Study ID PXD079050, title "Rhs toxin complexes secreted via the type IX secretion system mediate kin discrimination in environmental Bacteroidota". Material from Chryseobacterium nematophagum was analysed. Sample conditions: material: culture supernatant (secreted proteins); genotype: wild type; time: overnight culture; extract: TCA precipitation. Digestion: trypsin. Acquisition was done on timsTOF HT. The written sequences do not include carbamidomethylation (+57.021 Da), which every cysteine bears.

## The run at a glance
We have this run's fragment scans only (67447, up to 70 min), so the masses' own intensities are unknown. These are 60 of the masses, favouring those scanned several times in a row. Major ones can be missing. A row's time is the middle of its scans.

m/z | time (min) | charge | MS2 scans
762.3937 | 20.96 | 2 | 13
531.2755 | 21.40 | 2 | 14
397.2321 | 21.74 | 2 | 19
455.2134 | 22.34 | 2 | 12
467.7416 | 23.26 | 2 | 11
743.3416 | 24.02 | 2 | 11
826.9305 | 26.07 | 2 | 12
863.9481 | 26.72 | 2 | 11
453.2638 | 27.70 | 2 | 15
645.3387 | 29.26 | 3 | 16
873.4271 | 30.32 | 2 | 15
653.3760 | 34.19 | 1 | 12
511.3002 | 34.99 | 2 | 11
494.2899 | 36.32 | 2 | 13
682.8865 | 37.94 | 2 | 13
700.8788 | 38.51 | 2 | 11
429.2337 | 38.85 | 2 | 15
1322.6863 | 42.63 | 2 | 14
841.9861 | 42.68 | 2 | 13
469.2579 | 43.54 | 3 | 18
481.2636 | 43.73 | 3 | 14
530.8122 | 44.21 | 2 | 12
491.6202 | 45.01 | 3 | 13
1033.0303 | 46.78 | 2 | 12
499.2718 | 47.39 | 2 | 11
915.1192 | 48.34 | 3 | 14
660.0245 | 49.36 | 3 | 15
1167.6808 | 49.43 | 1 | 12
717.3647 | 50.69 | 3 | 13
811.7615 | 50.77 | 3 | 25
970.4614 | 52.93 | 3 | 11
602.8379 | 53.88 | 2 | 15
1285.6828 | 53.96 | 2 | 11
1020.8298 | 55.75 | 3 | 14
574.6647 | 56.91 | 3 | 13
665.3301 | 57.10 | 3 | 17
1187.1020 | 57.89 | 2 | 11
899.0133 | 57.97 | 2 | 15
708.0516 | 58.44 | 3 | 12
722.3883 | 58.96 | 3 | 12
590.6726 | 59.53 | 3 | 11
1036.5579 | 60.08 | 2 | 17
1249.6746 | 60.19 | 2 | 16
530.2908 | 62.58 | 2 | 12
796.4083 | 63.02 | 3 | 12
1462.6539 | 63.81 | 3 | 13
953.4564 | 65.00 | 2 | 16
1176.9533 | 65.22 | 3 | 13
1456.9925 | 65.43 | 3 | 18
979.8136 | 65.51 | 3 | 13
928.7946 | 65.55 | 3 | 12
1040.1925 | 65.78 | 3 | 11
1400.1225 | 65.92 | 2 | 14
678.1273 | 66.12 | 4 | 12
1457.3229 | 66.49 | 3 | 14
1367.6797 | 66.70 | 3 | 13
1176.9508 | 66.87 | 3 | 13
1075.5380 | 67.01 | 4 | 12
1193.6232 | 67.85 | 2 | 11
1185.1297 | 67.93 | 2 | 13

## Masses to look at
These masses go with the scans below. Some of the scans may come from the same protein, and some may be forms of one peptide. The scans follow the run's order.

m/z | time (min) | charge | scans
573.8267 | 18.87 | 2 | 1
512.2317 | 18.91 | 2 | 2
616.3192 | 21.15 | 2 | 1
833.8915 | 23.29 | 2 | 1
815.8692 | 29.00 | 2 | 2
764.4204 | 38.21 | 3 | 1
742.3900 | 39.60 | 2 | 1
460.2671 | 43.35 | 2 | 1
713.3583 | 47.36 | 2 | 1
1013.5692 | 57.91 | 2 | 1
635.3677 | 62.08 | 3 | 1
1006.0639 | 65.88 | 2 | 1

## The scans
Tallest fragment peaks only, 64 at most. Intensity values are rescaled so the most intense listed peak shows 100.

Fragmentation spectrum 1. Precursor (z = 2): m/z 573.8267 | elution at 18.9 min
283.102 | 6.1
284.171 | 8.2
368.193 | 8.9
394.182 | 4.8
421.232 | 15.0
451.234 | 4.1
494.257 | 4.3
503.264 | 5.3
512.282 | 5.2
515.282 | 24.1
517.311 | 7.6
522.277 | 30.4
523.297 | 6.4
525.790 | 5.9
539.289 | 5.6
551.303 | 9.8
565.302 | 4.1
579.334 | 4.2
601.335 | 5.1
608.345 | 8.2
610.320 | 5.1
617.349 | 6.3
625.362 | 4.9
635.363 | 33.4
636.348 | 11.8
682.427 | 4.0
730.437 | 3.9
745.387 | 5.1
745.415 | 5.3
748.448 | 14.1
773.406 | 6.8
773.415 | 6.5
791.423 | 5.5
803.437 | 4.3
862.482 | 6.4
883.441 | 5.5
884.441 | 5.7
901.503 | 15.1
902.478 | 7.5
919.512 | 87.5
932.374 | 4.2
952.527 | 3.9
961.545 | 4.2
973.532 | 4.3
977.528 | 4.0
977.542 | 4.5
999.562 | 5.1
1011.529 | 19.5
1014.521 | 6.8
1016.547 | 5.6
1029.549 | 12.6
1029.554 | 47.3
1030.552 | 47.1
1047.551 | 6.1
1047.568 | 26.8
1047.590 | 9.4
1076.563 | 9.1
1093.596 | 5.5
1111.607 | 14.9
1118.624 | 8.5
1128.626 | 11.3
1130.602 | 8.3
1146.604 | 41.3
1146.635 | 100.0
Interpreted peaks: 284.171 (y(2) +HK) | 421.232 (y(3) +H) | 522.277 (y(4) +T) | 635.363 (y(5) +L) | 748.448 (y(6) +L) | 862.482 (y(7) +N) | 919.512 (y(8) +G) | 1047.568 (y(9) +Q) | 512.282 (b(5)) | 625.362 (b(6) +L) | 617.349 (y(5)-H2O) | 730.437 (y(6)-H2O) | 901.503 (y(8)-H2O) | 902.478 (y(8)-NH3) | 1029.554 (y(9)-H2O) | 1030.552 (y(9)-NH3) | 515.282 (y(9)-H2O 2+) | 608.345 (b(6)-NH3) | 565.302 (p-NH3 2+) | 1146.635 (p)
Match: VQGNLLTHHK (secure, 99%)
Protein: dITP/XTP pyrophosphatase (rdgB, A0A3M7L966)

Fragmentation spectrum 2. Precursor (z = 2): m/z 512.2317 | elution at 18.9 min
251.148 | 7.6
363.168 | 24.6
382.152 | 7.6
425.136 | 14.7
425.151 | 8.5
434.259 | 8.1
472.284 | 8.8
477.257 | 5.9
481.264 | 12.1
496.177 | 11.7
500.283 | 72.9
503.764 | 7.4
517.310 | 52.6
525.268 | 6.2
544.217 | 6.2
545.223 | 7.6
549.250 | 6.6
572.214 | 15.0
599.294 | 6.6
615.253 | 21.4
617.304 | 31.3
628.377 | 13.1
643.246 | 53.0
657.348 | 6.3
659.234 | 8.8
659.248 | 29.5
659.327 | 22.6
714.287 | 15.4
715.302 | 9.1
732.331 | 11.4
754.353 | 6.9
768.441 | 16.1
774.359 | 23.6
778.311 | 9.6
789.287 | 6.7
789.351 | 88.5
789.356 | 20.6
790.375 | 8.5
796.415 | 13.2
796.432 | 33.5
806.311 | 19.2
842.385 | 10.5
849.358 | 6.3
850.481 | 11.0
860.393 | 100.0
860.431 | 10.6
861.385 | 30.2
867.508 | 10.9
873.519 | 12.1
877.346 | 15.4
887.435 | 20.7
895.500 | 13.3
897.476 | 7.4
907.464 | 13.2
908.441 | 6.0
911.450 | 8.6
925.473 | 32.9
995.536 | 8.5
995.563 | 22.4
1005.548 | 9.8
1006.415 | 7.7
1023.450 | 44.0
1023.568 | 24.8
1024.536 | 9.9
Interpreted peaks: 617.304 (y(5)) | 732.331 (y(6) +D) | 789.351 (y(7) +G) | 860.393 (y(8) +A) | 544.217 (b(5)) | 659.248 (b(6) +D) | 806.311 (b(7) +F) | 877.346 (b(8) +A) | 599.294 (y(5)-H2O) | 715.302 (y(6)-NH3) | 842.385 (y(8)-H2O) | 778.311 (a(7)) | 849.358 (a(8)) | 1023.450 (p)
Match: YAGDHDFAK (secure, 99%)
Protein: dITP/XTP pyrophosphatase (rdgB, A0A3M7L966)

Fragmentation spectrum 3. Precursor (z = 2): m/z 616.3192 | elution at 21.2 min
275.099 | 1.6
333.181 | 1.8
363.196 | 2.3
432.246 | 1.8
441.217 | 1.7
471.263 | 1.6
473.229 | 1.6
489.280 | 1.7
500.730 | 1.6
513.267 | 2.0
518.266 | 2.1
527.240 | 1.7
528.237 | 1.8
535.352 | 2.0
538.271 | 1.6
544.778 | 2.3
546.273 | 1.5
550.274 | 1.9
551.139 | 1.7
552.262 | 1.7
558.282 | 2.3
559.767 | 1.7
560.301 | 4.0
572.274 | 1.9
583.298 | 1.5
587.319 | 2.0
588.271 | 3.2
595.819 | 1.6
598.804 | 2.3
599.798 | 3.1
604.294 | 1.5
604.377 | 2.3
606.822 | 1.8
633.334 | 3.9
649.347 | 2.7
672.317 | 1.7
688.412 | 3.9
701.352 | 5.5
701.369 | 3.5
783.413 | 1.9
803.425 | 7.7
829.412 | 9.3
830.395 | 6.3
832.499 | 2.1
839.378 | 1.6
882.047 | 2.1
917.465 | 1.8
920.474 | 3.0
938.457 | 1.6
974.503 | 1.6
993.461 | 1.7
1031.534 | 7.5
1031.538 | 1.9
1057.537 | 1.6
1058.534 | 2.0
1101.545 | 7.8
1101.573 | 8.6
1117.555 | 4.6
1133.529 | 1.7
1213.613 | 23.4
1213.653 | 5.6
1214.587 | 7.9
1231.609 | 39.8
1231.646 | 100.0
Interpreted peaks: 333.181 (y(3) +GEK) | 560.301 (y(5) +NI) | 688.412 (y(6) +K) | 803.425 (y(7) +D) | 1031.538 (y(9) +DL) | 672.317 (b(6)) | 441.217 (b(8)-H2O 2+) | 938.457 (b(9)-H2O) | 1231.609 (p)
Match: EADLDKNIGEK (probable, 90%)
Protein: starch synthase (D1631_15570, A0A3M7LAJ4)

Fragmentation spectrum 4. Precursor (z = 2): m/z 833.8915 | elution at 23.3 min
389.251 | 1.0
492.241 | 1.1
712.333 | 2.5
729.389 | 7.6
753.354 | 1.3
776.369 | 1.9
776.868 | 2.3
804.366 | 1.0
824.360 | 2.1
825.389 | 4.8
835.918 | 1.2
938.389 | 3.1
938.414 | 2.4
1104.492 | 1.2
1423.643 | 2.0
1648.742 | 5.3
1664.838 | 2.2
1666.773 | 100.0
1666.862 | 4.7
Interpreted peaks: 389.251 (y(3) +KNK) | 729.389 (y(6) +PQD) | 1104.492 (y(9) +EMD) | 1423.643 (y(12) +TFA) | 712.333 (y(12) 2+) | 776.369 (y(13) 2+ +K) | 492.241 (b(4)) | 938.389 (b(8)) | 825.389 (p-NH3 2+) | 1666.773 (p) | 776.868 (y(13) 2+ isotope)
Match: DKTFAEMDPQDKNK (probable, 90%)
Protein: dITP/XTP pyrophosphatase (rdgB, A0A3M7L966)

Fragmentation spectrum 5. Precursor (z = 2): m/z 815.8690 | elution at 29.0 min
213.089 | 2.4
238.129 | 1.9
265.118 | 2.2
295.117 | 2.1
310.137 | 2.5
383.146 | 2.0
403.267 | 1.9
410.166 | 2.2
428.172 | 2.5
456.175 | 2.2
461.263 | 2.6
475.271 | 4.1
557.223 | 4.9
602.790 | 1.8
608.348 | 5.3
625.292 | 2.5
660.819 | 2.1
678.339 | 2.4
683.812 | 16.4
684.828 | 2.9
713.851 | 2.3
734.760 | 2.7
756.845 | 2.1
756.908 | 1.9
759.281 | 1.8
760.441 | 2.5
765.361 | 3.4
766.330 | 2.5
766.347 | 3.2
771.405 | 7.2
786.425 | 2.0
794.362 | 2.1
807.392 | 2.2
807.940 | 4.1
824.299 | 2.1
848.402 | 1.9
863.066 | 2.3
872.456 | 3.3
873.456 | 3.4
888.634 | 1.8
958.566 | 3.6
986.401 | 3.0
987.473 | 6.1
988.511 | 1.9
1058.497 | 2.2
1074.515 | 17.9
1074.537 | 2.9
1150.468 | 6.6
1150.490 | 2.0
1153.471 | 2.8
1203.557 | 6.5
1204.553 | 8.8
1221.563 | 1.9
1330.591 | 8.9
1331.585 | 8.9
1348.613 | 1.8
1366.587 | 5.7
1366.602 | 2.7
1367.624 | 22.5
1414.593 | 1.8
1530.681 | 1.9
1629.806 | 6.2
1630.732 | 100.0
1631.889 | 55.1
Interpreted peaks: 461.263 (y(4)) | 608.348 (y(5) +F) | 771.405 (y(6) +Y) | 872.456 (y(7) +T) | 987.473 (y(8) +D) | 1074.515 (y(9) +S) | 1203.557 (y(10) +E) | 1366.602 (y(11) +Y) | 683.812 (y(11) 2+) | 265.118 (b(2) +TY) | 557.223 (b(4) +YE) | 759.281 (b(6) +SD) | 1348.613 (y(11)-H2O) | 756.845 (y(12)-NH3 2+) | 410.166 (b(3)-H2O) | 1630.732 (p) | 456.175 (int. YYE) | 873.456 (y(7) isotope) | 1204.553 (y(10) isotope)
Match: TYYESDTYFKDAK (secure, 99%)
Protein: starch synthase (D1631_15570, A0A3M7LAJ4)

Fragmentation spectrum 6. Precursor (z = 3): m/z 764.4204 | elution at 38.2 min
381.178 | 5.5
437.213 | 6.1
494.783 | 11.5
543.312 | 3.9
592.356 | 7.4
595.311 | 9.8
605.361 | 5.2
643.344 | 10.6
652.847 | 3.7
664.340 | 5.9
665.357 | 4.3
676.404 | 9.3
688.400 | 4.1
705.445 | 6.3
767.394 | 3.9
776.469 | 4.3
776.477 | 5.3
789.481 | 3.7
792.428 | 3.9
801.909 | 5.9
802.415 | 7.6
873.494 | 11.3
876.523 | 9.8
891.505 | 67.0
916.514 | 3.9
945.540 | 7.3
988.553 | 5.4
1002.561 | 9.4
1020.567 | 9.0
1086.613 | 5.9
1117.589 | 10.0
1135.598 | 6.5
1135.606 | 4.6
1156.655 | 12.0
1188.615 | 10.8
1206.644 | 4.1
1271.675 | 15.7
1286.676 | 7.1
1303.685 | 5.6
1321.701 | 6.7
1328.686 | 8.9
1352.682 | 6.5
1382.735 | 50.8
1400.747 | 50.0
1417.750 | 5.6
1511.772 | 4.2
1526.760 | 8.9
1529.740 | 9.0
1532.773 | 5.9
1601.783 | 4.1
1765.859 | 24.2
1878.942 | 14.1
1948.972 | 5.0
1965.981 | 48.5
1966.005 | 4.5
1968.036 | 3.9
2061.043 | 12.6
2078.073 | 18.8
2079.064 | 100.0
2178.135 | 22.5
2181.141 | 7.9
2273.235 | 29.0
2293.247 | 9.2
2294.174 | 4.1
Interpreted peaks: 688.400 (y(6)) | 916.514 (y(8) +LD) | 801.909 (y(14) 2+) | 1765.859 (y(15) +Y) | 1878.942 (y(16) +L) | 1965.981 (y(17) +S) | 2079.064 (y(18) +L) | 2178.135 (y(19) +V) | 802.415 (b(14) 2+) | 2061.043 (y(18)-H2O)
Match: IVLSLYNEKEADLDKNIGEK (probable, 90%)
Protein: starch synthase (D1631_15570, A0A3M7LAJ4)

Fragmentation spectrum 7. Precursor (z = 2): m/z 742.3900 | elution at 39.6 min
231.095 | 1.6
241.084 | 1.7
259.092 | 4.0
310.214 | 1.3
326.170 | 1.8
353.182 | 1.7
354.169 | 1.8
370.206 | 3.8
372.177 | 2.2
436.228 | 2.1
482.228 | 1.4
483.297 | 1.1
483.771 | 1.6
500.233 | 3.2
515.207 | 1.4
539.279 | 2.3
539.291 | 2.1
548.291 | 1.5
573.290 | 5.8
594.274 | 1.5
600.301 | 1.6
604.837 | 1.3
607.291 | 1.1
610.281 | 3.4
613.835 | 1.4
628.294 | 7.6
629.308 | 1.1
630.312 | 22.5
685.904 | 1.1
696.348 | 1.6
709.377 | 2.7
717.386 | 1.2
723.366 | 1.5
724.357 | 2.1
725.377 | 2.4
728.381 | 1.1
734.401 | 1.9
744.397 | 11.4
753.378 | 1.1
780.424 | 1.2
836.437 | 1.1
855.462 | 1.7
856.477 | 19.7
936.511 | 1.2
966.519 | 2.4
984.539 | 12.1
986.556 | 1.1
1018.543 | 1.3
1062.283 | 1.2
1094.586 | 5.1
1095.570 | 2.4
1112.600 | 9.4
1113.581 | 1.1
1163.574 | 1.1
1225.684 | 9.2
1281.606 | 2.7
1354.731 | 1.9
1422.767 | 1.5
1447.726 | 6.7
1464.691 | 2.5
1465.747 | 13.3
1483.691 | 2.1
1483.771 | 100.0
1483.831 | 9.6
Interpreted peaks: 436.228 (y(3) +NFR) | 573.290 (y(4) +H) | 630.312 (y(5) +G) | 856.477 (y(7) +IL) | 984.539 (y(8) +Q) | 1112.600 (y(9) +Q) | 1225.684 (y(10) +I) | 1354.731 (y(11) +E) | 259.092 (b(2) +EE) | 372.177 (b(3) +I) | 500.233 (b(4) +Q) | 628.294 (b(5) +Q) | 1095.570 (y(9)-NH3) | 548.291 (y(9)-NH3 2+) | 604.837 (y(10)-NH3 2+) | 241.084 (b(2)-H2O) | 354.169 (b(3)-H2O) | 482.228 (b(4)-H2O) | 610.281 (b(5)-H2O) | 723.366 (b(6)-H2O) | 724.357 (b(6)-NH3) | 231.095 (a(2)) | 600.301 (a(5)) | 1483.771 (p) | 370.206 (int. IQQ) | 483.297 (int. IQQI)
Match: EEIQQILGHNFR (secure, 99%)
Protein: dITP/XTP pyrophosphatase (rdgB, A0A3M7L966)

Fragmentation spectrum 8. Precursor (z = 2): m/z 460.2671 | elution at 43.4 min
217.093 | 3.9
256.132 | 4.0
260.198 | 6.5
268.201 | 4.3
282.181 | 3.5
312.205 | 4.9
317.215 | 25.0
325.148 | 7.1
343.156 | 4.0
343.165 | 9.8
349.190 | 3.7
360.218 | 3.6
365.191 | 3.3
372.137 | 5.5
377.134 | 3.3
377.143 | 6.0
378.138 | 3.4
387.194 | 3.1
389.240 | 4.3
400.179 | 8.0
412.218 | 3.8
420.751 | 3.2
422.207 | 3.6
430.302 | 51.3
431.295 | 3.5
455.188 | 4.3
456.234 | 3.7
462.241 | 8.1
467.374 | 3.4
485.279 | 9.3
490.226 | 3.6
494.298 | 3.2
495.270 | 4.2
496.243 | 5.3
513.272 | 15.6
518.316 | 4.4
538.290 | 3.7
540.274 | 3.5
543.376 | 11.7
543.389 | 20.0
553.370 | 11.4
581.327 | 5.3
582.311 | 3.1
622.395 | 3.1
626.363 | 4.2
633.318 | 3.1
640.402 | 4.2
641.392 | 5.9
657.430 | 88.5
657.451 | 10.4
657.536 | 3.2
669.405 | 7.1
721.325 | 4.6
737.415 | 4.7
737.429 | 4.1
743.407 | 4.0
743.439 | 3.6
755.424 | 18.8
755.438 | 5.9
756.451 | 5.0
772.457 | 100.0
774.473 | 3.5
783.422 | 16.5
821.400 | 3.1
Interpreted peaks: 260.198 (y(2) +LK) | 317.215 (y(3) +G) | 430.302 (y(4) +L) | 543.389 (y(5) +I) | 657.430 (y(6) +N) | 772.457 (y(7) +D) | 377.143 (b(3) +FDN) | 490.226 (b(4) +I) | 640.402 (y(6)-NH3) | 755.424 (b(7)-H2O)
Match: FDNILGLK (secure, 99%)
Protein: starch synthase (D1631_15570, A0A3M7LAJ4)

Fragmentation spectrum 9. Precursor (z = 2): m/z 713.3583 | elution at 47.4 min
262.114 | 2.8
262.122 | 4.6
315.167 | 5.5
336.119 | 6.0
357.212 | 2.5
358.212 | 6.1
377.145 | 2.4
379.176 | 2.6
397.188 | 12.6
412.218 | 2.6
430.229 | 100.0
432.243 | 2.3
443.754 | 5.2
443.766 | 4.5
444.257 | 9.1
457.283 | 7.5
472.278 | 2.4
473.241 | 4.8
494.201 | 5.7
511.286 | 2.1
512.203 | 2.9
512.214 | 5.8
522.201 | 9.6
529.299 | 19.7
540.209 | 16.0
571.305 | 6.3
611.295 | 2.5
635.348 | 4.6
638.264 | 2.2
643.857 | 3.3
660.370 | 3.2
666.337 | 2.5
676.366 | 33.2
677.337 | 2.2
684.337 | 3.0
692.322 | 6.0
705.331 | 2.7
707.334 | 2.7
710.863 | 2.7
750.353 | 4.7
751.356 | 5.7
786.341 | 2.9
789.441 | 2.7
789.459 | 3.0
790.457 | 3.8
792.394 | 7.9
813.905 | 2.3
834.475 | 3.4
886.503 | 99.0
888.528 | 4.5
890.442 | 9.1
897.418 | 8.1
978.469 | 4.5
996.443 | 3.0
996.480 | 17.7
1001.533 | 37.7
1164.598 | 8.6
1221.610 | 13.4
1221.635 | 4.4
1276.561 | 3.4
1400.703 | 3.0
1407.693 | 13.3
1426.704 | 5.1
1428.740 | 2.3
Interpreted peaks: 430.229 (y(4)) | 529.299 (y(5) +V) | 676.366 (y(6) +F) | 789.459 (y(7) +I) | 886.503 (y(8) +P) | 443.754 (y(8) 2+) | 1001.533 (y(9) +D) | 1164.598 (y(10) +Y) | 1221.610 (y(11) +G) | 262.122 (b(3) +GFG) | 540.209 (b(5) +YD) | 750.353 (b(7) +PI) | 897.418 (b(8) +F) | 996.480 (b(9) +V) | 315.167 (y(3)-H2O) | 412.218 (y(4)-H2O) | 511.286 (y(5)-H2O) | 522.201 (b(5)-H2O) | 978.469 (b(9)-H2O) | 512.214 (a(5)) | 336.119 (int. GYD) | 358.212 (int. PIF) | 457.283 (int. PIFV) | 473.241 (int. DPIF)
Match: GFGYDPIFVPEGK (secure, 99%)
Protein: dITP/XTP pyrophosphatase (rdgB, A0A3M7L966)

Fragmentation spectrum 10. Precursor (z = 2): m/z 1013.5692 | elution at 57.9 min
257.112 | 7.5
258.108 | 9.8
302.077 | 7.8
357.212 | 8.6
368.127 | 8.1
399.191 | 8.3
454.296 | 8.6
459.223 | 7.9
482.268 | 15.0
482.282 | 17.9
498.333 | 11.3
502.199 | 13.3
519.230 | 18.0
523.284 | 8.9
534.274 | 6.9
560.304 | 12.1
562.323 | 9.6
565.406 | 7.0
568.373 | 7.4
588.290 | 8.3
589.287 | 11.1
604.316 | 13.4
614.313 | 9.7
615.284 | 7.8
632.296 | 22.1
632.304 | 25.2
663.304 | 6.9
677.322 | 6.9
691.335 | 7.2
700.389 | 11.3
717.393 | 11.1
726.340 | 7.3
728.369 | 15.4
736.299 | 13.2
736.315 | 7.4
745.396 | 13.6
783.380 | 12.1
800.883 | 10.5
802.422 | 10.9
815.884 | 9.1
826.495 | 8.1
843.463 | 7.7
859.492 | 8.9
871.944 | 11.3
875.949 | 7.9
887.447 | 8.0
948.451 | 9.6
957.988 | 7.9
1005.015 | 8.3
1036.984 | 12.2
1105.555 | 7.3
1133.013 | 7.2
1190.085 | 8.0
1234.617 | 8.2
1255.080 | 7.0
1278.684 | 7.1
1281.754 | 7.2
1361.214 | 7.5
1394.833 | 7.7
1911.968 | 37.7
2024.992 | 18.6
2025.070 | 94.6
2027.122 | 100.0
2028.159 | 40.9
Interpreted peaks: 826.495 (y(7)) | 1281.754 (y(11)) | 1394.833 (y(12) +I) | 519.230 (b(5)) | 632.304 (b(6) +I) | 745.396 (b(7) +I) | 502.199 (b(5)-NH3) | 615.284 (b(6)-NH3) | 728.369 (b(7)-NH3) | 604.316 (a(6))
Match: LSGM(ox)NIIINDLDQPLIIK (uncertain, 60%)
Protein: starch synthase (D1631_15570, A0A3M7LAJ4), if the peptide is right

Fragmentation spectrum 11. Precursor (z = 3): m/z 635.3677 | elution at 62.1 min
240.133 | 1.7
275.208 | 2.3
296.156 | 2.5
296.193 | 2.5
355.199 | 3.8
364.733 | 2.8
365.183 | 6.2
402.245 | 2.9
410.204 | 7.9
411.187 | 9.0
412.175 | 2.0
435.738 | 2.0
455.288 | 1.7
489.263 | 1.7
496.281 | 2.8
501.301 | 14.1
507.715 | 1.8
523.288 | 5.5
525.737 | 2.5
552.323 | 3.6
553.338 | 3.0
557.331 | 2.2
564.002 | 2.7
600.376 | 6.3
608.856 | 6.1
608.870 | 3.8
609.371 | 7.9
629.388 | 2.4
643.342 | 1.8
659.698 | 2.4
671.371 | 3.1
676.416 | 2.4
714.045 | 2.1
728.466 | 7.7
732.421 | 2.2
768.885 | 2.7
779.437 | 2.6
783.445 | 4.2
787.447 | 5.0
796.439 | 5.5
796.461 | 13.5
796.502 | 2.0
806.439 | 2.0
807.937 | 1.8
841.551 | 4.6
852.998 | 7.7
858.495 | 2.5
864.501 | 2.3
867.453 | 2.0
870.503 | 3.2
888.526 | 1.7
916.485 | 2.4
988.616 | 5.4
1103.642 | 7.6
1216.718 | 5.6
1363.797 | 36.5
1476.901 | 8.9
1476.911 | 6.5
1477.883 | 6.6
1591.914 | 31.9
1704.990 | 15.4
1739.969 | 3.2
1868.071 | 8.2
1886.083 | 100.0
Interpreted peaks: 275.208 (y(2) +KK) | 501.301 (y(4) +PE) | 600.376 (y(5) +V) | 728.466 (y(6) +K) | 364.733 (y(6) 2+) | 841.551 (y(7) +L) | 988.616 (y(8) +F) | 1103.642 (y(9) +D) | 552.323 (y(9) 2+) | 1216.718 (y(10) +L) | 608.870 (y(10) 2+) | 1363.797 (y(11) +F) | 1476.901 (y(12) +L) | 1591.914 (y(13) +D) | 796.461 (y(13) 2+) | 1704.990 (y(14) +L) | 852.998 (y(14) 2+) | 888.526 (y(15) 2+ +A) | 916.485 (b(8)) | 787.447 (y(13)-H2O 2+) | 296.156 (b(3)-NH3) | 410.204 (b(4)-H2O) | 411.187 (b(4)-NH3) | 523.288 (b(5)-H2O) | 783.445 (b(7)-H2O) | 806.439 (b(14)-H2O 2+) | 1739.969 (b(15)-H2O) | 870.503 (b(15)-H2O 2+) | 355.199 (int. PEK)
Match: QALDLFLDFLKVPEKK (secure, 99%)
Protein: dITP/XTP pyrophosphatase (rdgB, A0A3M7L966)

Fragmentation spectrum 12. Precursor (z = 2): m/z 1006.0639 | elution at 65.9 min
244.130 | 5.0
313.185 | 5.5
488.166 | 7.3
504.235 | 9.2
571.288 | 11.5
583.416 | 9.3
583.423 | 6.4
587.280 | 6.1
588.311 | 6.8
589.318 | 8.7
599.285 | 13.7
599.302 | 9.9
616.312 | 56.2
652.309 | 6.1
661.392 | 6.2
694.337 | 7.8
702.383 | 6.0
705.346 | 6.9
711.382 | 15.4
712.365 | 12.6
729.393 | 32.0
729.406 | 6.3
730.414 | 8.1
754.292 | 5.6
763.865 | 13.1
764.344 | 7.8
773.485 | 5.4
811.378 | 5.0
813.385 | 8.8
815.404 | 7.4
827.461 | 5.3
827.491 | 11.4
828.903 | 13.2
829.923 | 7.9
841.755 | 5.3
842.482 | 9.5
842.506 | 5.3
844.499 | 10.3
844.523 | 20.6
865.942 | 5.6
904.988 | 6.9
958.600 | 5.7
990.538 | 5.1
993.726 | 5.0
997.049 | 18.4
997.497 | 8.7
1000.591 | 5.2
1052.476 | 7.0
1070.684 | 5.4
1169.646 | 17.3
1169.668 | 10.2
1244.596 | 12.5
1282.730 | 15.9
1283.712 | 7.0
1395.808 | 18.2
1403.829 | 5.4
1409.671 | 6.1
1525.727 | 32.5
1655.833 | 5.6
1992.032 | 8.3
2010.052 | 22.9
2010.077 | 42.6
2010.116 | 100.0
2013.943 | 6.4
Interpreted peaks: 583.416 (y(5)) | 827.491 (y(7) +DQ(deam)) | 1169.646 (y(10) +NDL) | 1282.730 (y(11) +I) | 1395.808 (y(12) +I) | 616.312 (b(6)) | 729.393 (b(7) +I) | 842.482 (b(8) +I) | 1525.727 (b(14)) | 599.285 (b(6)-NH3) | 711.382 (b(7)-H2O) | 712.365 (b(7)-NH3) | 997.049 (p-H2O 2+)
Match: LSGMNIIINDLDQ(deam)PLIIK (favoured, 80%)
Protein: starch synthase (D1631_15570, A0A3M7LAJ4), if the peptide is right

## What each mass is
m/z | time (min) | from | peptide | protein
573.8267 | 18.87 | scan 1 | VQGNLLTHHK | rdgB
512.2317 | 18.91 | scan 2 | YAGDHDFAK | rdgB
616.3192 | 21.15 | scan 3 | EADLDKNIGEK | starch synthase (A0A3M7LAJ4)
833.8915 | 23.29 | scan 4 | DKTFAEMDPQDKNK | rdgB
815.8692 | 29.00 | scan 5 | TYYESDTYFKDAK | starch synthase (A0A3M7LAJ4)
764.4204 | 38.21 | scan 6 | IVLSLYNEKEADLDKNIGEK | starch synthase (A0A3M7LAJ4)
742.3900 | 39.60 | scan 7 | EEIQQILGHNFR | rdgB
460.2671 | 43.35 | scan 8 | FDNILGLK | starch synthase (A0A3M7LAJ4)
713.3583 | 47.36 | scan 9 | GFGYDPIFVPEGK | rdgB
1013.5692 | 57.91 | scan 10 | LSGM(ox)NIIINDLDQPLIIK (uncertain) | starch synthase (A0A3M7LAJ4), if the peptide is right
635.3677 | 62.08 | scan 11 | QALDLFLDFLKVPEKK | rdgB
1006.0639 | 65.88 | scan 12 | LSGMNIIINDLDQ(deam)PLIIK (uncertain) | starch synthase (A0A3M7LAJ4), if the peptide is right

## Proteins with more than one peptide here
- Scans 1, 2, 4, 7, 9 and 11: 6 peptides of dITP/XTP pyrophosphatase (rdgB, A0A3M7L966). These scans cover residues 16-27, 89-97, 135-144, 148-174 and 180-195 of its 195 residues.
- Scans 3, 5, 6 and 8: 4 peptides of starch synthase (D1631_15570, A0A3M7LAJ4). These scans cover residues 158-190 and 193-200 of its 256 residues. Scans 10 and 12 may belong here too.